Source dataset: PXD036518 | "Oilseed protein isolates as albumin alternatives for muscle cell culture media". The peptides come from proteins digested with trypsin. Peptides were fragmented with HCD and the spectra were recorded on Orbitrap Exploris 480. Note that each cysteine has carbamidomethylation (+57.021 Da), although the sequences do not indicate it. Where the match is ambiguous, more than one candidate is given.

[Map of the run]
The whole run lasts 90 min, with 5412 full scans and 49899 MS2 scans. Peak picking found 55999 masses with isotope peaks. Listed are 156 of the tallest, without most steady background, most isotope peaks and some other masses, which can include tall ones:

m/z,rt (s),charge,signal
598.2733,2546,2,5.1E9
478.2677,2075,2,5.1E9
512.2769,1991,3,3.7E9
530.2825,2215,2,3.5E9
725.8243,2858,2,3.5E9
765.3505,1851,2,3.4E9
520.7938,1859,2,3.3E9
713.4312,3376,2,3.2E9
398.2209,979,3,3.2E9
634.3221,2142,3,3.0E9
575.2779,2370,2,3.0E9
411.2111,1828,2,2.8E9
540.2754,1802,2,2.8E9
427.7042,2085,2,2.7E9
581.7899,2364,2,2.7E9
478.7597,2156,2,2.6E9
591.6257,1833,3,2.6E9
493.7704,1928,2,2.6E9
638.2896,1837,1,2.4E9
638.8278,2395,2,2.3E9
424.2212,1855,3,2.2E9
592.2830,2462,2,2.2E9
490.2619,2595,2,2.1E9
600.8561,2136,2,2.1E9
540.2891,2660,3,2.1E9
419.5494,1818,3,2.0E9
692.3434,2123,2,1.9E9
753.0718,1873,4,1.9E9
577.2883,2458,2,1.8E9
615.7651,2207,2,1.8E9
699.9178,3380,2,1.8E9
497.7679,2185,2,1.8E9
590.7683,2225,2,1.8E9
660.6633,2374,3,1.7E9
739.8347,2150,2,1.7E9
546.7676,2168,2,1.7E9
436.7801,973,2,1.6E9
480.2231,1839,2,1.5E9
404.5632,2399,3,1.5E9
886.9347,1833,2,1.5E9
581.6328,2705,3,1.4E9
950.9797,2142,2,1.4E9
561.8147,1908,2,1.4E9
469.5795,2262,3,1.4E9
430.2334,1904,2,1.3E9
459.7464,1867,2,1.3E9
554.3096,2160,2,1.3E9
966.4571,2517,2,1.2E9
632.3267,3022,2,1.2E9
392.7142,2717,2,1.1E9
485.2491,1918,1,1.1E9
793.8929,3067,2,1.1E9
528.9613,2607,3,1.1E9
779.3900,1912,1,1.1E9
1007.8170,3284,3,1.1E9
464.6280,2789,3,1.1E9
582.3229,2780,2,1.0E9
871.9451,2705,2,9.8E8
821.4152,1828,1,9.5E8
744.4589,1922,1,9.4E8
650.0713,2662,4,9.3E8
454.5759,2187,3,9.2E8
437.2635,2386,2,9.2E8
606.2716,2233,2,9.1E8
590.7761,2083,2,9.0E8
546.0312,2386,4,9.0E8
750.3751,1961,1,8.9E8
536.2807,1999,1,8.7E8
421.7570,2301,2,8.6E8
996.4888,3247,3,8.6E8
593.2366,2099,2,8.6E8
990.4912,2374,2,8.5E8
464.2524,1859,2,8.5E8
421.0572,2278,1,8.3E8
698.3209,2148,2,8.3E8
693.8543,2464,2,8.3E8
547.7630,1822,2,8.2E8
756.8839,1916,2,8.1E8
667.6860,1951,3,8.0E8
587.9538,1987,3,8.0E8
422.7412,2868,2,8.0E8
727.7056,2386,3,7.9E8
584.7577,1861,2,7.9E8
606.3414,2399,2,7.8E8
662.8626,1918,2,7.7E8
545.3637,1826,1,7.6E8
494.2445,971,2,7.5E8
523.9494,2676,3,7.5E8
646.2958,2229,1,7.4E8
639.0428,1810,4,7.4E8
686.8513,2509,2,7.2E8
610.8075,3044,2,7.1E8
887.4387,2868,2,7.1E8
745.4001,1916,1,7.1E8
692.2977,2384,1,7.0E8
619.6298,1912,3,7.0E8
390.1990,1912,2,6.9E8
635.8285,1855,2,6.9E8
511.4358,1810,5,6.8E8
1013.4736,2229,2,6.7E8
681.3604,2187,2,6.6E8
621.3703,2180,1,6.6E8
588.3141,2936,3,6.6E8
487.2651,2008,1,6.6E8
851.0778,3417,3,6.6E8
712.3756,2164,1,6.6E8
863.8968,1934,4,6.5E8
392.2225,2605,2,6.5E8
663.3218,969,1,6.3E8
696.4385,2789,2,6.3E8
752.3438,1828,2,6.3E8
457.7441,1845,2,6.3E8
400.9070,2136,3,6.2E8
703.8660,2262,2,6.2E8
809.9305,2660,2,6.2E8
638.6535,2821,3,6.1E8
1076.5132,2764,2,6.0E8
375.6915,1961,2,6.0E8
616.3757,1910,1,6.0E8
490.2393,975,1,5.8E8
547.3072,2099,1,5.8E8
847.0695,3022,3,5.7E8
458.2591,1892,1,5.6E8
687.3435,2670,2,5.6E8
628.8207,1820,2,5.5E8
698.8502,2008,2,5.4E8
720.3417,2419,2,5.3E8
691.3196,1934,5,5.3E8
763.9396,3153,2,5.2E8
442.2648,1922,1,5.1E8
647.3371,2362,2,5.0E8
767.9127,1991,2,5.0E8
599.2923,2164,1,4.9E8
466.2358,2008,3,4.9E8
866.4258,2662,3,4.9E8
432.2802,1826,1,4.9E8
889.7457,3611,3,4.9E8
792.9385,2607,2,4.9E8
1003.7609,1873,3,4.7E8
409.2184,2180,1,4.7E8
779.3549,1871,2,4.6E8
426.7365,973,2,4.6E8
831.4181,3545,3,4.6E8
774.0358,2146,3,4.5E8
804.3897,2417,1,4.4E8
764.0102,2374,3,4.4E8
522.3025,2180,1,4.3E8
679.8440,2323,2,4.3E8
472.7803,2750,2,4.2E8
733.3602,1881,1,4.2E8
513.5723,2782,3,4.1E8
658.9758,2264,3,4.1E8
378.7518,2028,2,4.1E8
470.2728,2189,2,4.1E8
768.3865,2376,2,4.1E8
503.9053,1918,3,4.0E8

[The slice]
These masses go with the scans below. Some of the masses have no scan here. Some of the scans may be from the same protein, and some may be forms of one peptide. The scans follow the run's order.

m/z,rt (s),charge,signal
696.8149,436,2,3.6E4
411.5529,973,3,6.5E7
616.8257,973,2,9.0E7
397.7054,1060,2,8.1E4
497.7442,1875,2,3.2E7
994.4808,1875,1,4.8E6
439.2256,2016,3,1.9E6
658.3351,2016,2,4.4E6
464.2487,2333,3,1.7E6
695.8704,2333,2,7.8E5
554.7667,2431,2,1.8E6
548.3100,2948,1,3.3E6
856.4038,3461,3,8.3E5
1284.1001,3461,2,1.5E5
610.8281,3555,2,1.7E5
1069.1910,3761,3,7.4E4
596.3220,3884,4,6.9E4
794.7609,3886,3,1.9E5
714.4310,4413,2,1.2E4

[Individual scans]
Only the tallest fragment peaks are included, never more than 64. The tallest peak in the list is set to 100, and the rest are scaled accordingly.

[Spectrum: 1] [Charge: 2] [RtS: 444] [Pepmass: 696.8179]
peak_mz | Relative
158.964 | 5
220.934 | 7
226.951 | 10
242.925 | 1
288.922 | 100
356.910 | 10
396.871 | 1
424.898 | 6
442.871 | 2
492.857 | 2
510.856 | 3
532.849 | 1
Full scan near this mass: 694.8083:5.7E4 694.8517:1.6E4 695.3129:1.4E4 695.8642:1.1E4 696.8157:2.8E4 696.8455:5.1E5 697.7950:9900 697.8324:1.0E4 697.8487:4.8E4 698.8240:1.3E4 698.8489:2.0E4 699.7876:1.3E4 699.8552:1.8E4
Peptide: not identified

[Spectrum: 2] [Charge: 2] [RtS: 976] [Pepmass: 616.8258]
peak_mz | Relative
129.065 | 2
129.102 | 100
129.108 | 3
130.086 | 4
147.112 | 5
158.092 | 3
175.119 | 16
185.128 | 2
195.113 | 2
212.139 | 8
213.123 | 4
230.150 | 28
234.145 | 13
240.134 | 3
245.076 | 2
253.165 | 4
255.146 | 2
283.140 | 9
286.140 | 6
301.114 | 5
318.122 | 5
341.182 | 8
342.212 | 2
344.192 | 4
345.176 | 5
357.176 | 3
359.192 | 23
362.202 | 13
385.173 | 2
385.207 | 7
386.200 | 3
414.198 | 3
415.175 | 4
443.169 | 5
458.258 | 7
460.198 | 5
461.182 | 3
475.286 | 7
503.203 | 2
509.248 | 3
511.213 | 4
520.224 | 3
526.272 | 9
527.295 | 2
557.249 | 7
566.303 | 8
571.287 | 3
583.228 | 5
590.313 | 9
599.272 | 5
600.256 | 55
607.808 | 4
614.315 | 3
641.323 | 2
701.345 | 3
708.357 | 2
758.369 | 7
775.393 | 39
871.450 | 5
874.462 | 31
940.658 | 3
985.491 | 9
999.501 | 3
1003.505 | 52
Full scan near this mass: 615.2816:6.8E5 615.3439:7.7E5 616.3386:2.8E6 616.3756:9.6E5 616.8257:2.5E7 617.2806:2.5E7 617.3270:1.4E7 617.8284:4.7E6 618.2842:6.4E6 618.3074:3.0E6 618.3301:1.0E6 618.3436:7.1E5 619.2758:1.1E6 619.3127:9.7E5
Peptide: TKEVGQDIQSK 0.99
Annotated peaks: {"129.10": "y(1)-H2O", "130.09": "y(1)-NH3", "147.11": "y(1)", "212.14": "b(2)-H2O", "213.12": "b(2)-NH3", "230.15": "b(2)", "234.15": "y(2)", "286.14": "int. EVG", "301.11": "int. GQD", "341.18": "b(3)-H2O", "344.19": "y(3)-H2O", "345.18": "y(3)-NH3", "357.18": "int. QDI", "359.19": "b(3)", "362.20": "y(3)", "414.20": "int. EVGQ", "458.26": "b(4)", "475.29": "y(4)", "566.30": "y(10) 2+", "590.31": "y(5)", "701.35": "y(6)-NH3", "758.37": "b(7)", "775.39": "y(7)", "871.45": "b(8)", "874.46": "y(8)", "985.49": "y(9)-H2O", "999.50": "b(9)", "1003.51": "y(9)"}

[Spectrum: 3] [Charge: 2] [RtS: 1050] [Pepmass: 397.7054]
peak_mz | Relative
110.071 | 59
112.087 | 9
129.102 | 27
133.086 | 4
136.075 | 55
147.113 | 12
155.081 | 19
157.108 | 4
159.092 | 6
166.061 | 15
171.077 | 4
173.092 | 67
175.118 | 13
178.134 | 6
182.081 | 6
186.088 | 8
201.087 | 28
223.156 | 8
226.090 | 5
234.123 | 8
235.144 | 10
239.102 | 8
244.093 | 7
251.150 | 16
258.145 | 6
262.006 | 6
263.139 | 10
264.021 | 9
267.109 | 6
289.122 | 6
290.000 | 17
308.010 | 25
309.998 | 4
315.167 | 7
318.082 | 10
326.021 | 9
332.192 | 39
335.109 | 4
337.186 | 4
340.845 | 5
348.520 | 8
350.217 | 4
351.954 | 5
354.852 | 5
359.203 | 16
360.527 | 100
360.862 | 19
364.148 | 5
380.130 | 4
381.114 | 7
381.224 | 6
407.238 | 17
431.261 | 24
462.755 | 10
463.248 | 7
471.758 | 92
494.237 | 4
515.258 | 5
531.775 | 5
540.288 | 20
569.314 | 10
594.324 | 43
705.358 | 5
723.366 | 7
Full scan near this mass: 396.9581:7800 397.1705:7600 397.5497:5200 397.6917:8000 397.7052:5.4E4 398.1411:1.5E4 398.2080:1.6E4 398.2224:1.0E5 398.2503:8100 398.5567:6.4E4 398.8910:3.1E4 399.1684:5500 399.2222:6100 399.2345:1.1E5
Peptide: AEYVGQK 0.98
Annotated peaks: {"129.10": "y(1)-H2O", "136.08": "immonium Y", "147.11": "y(1)", "173.09": "a(2)", "201.09": "b(2)", "258.15": "y(2)-NH3", "315.17": "y(3)-NH3", "332.19": "y(3)", "364.15": "b(3)", "431.26": "y(4)", "594.32": "y(5)", "705.36": "y(6)-H2O", "723.37": "y(6)"}

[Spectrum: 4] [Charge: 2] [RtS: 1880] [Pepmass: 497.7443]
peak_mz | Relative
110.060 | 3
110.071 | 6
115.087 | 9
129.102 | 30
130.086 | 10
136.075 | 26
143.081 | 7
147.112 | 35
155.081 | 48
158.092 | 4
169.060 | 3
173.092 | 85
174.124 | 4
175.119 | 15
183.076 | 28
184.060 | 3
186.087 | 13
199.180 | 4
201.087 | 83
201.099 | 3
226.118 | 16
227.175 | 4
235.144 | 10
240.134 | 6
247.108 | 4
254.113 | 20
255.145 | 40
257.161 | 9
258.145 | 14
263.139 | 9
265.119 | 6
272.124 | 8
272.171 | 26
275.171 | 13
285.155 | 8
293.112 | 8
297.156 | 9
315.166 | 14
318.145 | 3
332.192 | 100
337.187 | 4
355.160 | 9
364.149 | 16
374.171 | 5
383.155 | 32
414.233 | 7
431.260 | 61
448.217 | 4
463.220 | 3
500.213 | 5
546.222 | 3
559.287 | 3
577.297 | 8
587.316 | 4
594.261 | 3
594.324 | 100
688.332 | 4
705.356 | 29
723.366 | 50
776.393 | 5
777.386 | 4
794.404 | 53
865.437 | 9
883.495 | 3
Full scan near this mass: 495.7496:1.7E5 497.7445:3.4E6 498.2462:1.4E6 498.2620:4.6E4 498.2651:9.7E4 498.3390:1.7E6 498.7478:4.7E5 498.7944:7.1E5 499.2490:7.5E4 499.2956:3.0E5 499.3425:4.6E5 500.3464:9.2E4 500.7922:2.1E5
Compared with scan 3, the neutral mass is about 200.08 Da heavier. The peaks in common include scan 3's y(1), y(3), y(4), y(5) and y(6).
Peptide: EAAEYVGQK 0.99
Annotated peaks: {"115.09": "int. AA-CO", "129.10": "y(1)-H2O", "130.09": "y(1)-NH3", "136.08": "immonium Y", "143.08": "int. AA", "147.11": "y(1)", "158.09": "int. GQ-CO", "173.09": "a(2)", "183.08": "b(2)-H2O", "186.09": "int. GQ", "201.09": "b(2)", "235.14": "int. YV-CO", "254.11": "b(3)-H2O", "257.16": "y(2)-H2O", "258.15": "y(2)-NH3", "263.14": "int. YV", "265.12": "int. EY-CO", "272.12": "b(3)", "275.17": "y(2)", "285.16": "int. VGQ", "293.11": "int. EY", "315.17": "y(3)-NH3", "332.19": "y(3)", "364.15": "int. AEY", "383.16": "b(4)-H2O", "414.23": "y(4)-NH3", "431.26": "y(4)", "448.22": "int. YVGQ", "463.22": "int. AEYV", "546.22": "b(5)-H2O", "577.30": "y(5)-NH3", "594.32": "y(5)", "705.36": "y(6)-H2O", "723.37": "y(6)", "776.39": "y(7)-H2O", "794.40": "y(7)", "865.44": "y(8)"}

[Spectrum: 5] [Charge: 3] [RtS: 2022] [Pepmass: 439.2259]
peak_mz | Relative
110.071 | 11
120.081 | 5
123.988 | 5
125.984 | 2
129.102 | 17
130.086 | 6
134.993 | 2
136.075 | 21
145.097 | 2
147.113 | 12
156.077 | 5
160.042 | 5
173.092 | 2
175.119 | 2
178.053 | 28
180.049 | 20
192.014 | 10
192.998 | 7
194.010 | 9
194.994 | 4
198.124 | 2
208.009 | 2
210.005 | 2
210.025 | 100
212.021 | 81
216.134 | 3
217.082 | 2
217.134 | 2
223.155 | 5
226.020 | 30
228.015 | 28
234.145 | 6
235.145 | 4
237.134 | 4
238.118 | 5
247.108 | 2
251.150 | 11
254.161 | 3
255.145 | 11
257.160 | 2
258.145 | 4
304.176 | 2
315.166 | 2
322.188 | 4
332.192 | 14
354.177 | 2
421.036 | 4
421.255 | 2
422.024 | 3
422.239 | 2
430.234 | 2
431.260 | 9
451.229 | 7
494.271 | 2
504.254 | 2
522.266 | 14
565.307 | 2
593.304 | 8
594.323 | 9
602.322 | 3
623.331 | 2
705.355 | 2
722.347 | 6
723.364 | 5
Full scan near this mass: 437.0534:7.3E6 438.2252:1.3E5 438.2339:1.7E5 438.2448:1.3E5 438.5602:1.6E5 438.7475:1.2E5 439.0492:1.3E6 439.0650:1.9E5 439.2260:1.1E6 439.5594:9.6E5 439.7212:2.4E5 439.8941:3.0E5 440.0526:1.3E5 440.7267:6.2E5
Against scan 4, the neutral mass is about 321.18 Da heavier. The peaks in common include that scan's y(1), y(3), y(4), y(5) and y(6). Shifted by that mass: scan 4's b(2) to 522.27 (b(5) here), b(3) to 593.30 (b(6) here).
Peptide: HLAEAAEYVGQK 0.99
Annotated peaks: {"110.07": "immonium H", "129.10": "y(1)-H2O", "130.09": "y(1)-NH3", "136.08": "immonium Y", "147.11": "y(1)", "216.13": "y(4) 2+", "223.16": "a(2)", "251.15": "b(2)", "257.16": "y(2)-H2O", "258.15": "y(2)-NH3", "304.18": "b(3)-H2O", "315.17": "y(3)-NH3", "322.19": "b(3)", "332.19": "y(3)", "431.26": "y(4)", "451.23": "b(4)", "494.27": "a(5)", "504.25": "b(5)-H2O", "522.27": "b(5)", "565.31": "a(6)", "593.30": "b(6)", "594.32": "y(5)", "705.36": "y(6)-H2O", "722.35": "b(7)", "723.36": "y(6)"}

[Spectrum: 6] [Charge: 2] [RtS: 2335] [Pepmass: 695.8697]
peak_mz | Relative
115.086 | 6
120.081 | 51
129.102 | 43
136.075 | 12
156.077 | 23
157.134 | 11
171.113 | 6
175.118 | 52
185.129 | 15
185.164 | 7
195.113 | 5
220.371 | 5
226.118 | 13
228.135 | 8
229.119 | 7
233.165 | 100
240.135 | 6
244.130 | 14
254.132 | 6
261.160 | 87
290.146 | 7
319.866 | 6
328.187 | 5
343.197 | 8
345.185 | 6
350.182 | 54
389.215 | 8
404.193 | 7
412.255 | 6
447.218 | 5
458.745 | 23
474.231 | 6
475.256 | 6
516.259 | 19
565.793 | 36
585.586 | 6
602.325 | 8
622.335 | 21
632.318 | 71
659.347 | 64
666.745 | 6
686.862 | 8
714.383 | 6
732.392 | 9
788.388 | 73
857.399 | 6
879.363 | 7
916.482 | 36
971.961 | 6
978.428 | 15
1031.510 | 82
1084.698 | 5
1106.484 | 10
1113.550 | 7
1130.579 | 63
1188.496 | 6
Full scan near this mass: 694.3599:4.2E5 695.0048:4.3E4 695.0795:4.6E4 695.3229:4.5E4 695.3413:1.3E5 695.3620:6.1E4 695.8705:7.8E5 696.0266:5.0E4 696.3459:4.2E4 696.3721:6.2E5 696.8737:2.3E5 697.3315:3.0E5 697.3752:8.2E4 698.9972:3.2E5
Peptide: FLVDKEGNVVDR 0.99
Annotated peaks: {"120.08": "immonium F", "175.12": "y(1)", "233.17": "a(2)", "244.13": "int. DK", "261.16": "b(2)", "290.15": "y(2)", "328.19": "int. LVD", "343.20": "int. VDK", "389.22": "y(3)", "458.75": "y(8) 2+", "475.26": "b(4)", "516.26": "y(9) 2+", "565.79": "y(10) 2+", "602.33": "y(5)", "622.34": "y(11) 2+", "659.35": "y(6)", "686.86": "p-H2O 2+", "714.38": "b(6)-H2O", "732.39": "b(6)", "788.39": "y(7)", "916.48": "y(8)", "1031.51": "y(9)", "1113.55": "y(10)-NH3", "1130.58": "y(10)"}

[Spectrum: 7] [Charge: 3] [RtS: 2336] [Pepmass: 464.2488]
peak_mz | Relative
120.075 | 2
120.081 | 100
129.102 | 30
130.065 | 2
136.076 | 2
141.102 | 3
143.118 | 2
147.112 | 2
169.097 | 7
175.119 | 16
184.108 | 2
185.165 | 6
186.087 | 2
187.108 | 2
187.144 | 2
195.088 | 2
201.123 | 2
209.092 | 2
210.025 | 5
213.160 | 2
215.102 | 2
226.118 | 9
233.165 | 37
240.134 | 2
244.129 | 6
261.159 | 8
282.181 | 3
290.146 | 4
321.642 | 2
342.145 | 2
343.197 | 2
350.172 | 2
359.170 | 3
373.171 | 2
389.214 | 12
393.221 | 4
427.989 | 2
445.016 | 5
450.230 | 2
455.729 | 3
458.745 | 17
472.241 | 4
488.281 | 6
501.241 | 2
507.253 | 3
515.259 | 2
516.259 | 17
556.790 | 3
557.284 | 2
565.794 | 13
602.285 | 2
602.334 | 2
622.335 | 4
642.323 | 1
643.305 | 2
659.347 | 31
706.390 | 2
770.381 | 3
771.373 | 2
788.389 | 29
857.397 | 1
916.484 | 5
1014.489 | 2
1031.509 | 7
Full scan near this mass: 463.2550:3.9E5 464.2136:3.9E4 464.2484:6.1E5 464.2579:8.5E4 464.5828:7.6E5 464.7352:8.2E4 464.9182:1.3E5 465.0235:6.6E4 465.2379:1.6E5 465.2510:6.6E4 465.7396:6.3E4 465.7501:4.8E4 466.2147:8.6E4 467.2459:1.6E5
Same neutral mass as scan 6, at another charge and at about the same time. Recurring here: that scan's y(6), y(7), y(8), y(8) 2+, y(9), y(9) 2+, y(10) 2+ and y(11) 2+.
Peptide: FLVDKEGNVVDR 0.99
Annotated peaks: {"120.08": "immonium F", "175.12": "y(1)", "185.17": "int. LV-CO", "187.11": "int. VD-CO", "213.16": "int. LV", "215.10": "int. VD", "233.17": "a(2)", "244.13": "int. DK", "261.16": "b(2)", "290.15": "y(2)", "343.20": "int. VDK", "373.17": "int. DKE", "389.21": "y(3)", "450.23": "y(8)-NH3 2+", "458.75": "y(8) 2+", "472.24": "int. VDKE", "488.28": "y(4)", "507.25": "y(9)-H2O 2+", "516.26": "y(9) 2+", "556.79": "y(10)-H2O 2+", "557.28": "y(10)-NH3 2+", "565.79": "y(10) 2+", "622.34": "y(11) 2+", "642.32": "y(6)-NH3", "659.35": "y(6)", "770.38": "y(7)-H2O", "788.39": "y(7)", "916.48": "y(8)", "1014.49": "y(9)-NH3", "1031.51": "y(9)"}

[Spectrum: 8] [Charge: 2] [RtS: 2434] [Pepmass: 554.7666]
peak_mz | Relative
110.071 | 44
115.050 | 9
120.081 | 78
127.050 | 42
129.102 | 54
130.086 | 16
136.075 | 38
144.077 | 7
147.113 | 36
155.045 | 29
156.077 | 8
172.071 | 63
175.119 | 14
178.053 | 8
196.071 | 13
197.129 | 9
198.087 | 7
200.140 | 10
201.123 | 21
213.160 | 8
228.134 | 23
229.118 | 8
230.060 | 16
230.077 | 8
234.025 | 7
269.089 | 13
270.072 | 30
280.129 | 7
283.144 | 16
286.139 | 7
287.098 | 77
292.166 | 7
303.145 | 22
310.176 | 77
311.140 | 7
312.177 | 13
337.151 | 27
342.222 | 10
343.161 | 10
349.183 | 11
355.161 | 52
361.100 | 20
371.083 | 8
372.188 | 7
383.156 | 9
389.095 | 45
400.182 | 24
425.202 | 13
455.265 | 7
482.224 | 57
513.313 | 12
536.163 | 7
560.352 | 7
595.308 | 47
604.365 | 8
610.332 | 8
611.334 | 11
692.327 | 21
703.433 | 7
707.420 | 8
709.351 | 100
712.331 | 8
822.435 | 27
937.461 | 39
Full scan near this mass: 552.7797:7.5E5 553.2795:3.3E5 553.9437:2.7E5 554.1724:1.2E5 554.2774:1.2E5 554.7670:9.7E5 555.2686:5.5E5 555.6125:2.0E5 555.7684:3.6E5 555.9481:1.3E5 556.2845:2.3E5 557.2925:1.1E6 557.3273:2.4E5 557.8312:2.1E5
Peptide: GNDINLGDYK 0.99
Annotated peaks: {"129.10": "y(1)-H2O", "130.09": "y(1)-NH3", "136.08": "immonium Y", "144.08": "a(2)", "147.11": "y(1)", "155.05": "b(2)-NH3", "172.07": "b(2)", "200.14": "int. IN-CO", "201.12": "int. DI-CO", "228.13": "int. IN", "229.12": "int. DI", "230.08": "int. ND", "269.09": "b(3)-H2O", "270.07": "b(3)-NH3", "286.14": "int. LGD", "287.10": "b(3)", "292.17": "y(2)-H2O", "310.18": "y(2)", "343.16": "int. NDI", "372.19": "a(4)", "383.16": "b(4)-NH3", "400.18": "b(4)", "425.20": "y(3)", "482.22": "y(4)", "595.31": "y(5)", "692.33": "y(6)-NH3", "709.35": "y(6)", "822.44": "y(7)", "937.46": "y(8)"}

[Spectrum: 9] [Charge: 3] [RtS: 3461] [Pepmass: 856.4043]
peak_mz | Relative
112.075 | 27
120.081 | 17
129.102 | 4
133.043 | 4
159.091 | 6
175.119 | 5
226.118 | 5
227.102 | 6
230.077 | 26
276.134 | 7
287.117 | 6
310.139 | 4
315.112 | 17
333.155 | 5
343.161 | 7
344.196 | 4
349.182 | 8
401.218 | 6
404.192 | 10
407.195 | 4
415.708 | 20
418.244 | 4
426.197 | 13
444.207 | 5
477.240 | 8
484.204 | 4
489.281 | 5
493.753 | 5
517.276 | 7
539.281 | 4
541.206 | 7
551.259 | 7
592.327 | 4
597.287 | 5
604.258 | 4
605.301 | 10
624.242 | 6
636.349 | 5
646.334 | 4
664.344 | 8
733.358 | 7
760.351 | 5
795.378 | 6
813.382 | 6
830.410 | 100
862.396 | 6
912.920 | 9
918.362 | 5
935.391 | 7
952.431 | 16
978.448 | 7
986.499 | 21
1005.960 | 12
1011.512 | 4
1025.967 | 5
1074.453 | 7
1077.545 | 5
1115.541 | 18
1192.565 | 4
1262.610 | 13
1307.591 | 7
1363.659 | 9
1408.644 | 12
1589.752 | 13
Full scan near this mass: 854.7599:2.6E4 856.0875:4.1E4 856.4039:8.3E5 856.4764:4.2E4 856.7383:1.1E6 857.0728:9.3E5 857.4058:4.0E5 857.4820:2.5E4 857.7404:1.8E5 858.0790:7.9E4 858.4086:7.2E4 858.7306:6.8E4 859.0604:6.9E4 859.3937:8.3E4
Peptide: DNLTLWTSDITDDAGDEIKETSK 0.99
Annotated peaks: {"129.10": "y(1)-H2O", "159.09": "immonium W", "230.08": "b(2)", "343.16": "b(3)", "426.20": "b(4)-H2O", "444.21": "b(4)", "592.33": "y(5)", "862.40": "y(16) 2+", "912.92": "y(17) 2+", "1005.96": "y(18) 2+", "1077.55": "y(10)", "1192.57": "y(11)", "1307.59": "y(12)", "1408.64": "y(13)"}

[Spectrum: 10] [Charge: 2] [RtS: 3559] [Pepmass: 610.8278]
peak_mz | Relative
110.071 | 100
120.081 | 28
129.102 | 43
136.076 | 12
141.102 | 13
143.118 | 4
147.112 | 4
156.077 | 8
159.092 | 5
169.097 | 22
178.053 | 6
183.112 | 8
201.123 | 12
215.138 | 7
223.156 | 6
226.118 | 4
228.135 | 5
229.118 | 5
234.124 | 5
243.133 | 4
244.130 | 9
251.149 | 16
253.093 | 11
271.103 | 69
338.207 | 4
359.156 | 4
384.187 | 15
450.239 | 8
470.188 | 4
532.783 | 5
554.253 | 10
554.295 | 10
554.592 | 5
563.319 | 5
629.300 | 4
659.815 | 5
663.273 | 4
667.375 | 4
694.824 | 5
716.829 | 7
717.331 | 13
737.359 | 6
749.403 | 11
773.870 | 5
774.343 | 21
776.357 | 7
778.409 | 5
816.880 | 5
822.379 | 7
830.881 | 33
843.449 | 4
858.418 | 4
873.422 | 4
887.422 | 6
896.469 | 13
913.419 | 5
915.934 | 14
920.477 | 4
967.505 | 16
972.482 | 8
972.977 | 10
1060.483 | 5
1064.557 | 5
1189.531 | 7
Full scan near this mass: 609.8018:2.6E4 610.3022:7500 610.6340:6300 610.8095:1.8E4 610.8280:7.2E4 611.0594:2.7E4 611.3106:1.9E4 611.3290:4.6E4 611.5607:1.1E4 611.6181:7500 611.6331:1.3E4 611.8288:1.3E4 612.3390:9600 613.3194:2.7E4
Peptide: GVPAFWLTAMK 0.99
Annotated peaks: {"120.08": "immonium F", "129.10": "a(2)", "147.11": "y(1)", "159.09": "immonium W", "450.24": "y(4)", "532.78": "y(9) 2+", "563.32": "y(5)", "749.40": "y(6)", "896.47": "y(7)", "967.51": "y(8)", "1064.56": "y(9)"}

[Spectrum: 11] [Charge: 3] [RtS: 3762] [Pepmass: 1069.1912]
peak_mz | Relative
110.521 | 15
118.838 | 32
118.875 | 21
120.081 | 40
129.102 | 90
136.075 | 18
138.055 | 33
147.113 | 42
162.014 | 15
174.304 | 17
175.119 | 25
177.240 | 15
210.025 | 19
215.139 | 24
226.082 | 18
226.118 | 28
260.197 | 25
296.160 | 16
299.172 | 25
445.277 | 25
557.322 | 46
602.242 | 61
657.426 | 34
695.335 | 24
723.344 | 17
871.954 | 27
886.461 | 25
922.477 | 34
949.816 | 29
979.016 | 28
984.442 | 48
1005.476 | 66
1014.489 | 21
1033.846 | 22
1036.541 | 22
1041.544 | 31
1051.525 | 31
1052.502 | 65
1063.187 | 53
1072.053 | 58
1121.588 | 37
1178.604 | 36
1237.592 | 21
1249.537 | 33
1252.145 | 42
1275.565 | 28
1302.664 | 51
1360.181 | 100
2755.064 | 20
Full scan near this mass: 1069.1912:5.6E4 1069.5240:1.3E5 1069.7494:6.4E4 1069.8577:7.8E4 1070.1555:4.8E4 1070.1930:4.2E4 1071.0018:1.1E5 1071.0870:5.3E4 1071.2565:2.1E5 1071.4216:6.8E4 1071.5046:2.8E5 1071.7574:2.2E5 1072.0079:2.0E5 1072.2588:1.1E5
Peptide: [Acetyl]-SNDKDTFNVADLTSALNEDNRADLVNALK 0.99
Annotated peaks: {"120.08": "immonium F", "129.10": "y(1)-H2O", "147.11": "y(1)", "215.14": "int. LT", "226.08": "b(2)-H2O", "260.20": "y(2)", "299.17": "int. ALN", "445.28": "y(4)", "557.32": "y(10) 2+", "602.24": "b(5)", "657.43": "y(6)", "871.95": "y(16) 2+", "922.48": "y(17) 2+", "949.82": "y(26) 3+", "979.02": "y(18) 2+", "1036.54": "y(19) 2+", "1063.19": "p-H2O 3+", "1072.05": "y(20) 2+", "1121.59": "y(21) 2+", "1178.60": "y(22) 2+", "1249.54": "b(11)", "1252.15": "y(23) 2+", "1302.66": "y(24) 2+", "1360.18": "y(25) 2+"}

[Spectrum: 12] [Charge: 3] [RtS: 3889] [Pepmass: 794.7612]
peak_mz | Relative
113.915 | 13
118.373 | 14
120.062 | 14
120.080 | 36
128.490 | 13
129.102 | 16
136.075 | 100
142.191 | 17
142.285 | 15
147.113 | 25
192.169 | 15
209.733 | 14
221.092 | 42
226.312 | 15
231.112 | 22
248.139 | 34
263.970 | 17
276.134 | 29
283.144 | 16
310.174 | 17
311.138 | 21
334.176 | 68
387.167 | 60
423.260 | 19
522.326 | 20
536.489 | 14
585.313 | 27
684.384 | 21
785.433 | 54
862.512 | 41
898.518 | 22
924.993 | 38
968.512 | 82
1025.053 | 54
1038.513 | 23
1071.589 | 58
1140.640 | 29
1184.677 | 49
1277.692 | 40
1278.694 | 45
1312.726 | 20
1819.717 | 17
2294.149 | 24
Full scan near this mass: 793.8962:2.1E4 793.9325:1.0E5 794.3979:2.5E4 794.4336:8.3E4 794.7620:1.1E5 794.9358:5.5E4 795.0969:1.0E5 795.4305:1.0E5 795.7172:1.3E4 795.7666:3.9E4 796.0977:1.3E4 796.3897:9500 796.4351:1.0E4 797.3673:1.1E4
Peptide: YGIISTEDLIHEIITVGPHFK 0.99
Annotated peaks: {"120.08": "immonium F", "129.10": "y(1)-H2O", "136.08": "immonium Y", "147.11": "y(1)", "221.09": "b(2)", "334.18": "b(3)", "585.31": "y(5)", "684.38": "y(6)", "785.43": "y(7)", "898.52": "y(8)", "924.99": "y(16) 2+", "968.51": "y(17) 2+", "1025.05": "y(18) 2+", "1140.64": "y(10)", "1277.69": "y(11)", "1278.69": "y(11) isotope"}

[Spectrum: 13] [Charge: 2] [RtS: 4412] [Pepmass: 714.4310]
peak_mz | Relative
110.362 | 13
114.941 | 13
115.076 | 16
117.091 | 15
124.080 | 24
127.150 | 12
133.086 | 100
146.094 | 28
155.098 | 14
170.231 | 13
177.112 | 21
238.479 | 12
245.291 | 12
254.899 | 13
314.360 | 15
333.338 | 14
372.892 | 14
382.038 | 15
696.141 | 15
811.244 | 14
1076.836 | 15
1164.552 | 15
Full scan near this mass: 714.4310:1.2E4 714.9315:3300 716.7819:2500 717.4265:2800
Peptide: not identified

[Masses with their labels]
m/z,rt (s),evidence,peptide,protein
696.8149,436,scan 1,no label,-
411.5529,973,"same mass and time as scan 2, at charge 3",TKEVGQDIQSK,P24 oleosin isoform B (P29531)
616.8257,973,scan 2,TKEVGQDIQSK,P24 oleosin isoform B (P29531)
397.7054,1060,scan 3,AEYVGQK,P24 oleosin isoform B (P29531)
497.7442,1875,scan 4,EAAEYVGQK,P24 oleosin isoform B (P29531)
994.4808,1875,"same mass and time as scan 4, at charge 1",EAAEYVGQK,P24 oleosin isoform B (P29531)
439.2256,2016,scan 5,HLAEAAEYVGQK,P24 oleosin isoform B (P29531)
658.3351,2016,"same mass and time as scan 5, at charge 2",HLAEAAEYVGQK,P24 oleosin isoform B (P29531)
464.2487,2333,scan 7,FLVDKEGNVVDR,Glutathione peroxidase (I1K6J6)
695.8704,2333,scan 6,FLVDKEGNVVDR,Glutathione peroxidase (I1K6J6)
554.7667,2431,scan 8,GNDINLGDYK,Glutathione peroxidase (I1K6J6)
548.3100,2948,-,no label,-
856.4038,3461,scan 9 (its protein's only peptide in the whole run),DNLTLWTSDITDDAGDEIKETSK,14-3-3 Protein (O81976) (rests on one peptide)
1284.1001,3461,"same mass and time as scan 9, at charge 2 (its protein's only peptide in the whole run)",DNLTLWTSDITDDAGDEIKETSK,14-3-3 Protein (O81976) (rests on one peptide)
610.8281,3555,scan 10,GVPAFWLTAMK,Nucleosome assembly protein (A0A0R0FHA5)
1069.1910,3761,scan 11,[Acetyl]-SNDKDTFNVADLTSALNEDNRADLVNALK,Nucleosome assembly protein (A0A0R0FHA5)
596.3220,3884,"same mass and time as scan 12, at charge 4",YGIISTEDLIHEIITVGPHFK,Ribosomal protein L30 ferredoxin-like fold domain-containing protein (I1KGP0)
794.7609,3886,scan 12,YGIISTEDLIHEIITVGPHFK,Ribosomal protein L30 ferredoxin-like fold domain-containing protein (I1KGP0)
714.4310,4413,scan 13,no label,-

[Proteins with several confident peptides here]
- Scans 2, 3, 4 and 5: 4 peptides of P24 oleosin isoform B (P29531). These scans cover residues 149-160 and 168-178 of its 223 residues.
- Scans 6, 7 and 8: 2 peptides of Glutathione peroxidase (GLYMA_05G207100, I1K6J6). These scans cover residues 19-28 and 135-146 of its 166 residues.
- Scans 10 and 11: 2 peptides of Nucleosome assembly protein (LOC100818687, A0A0R0FHA5). These scans cover residues 2-30 and 123-133 of its 379 residues.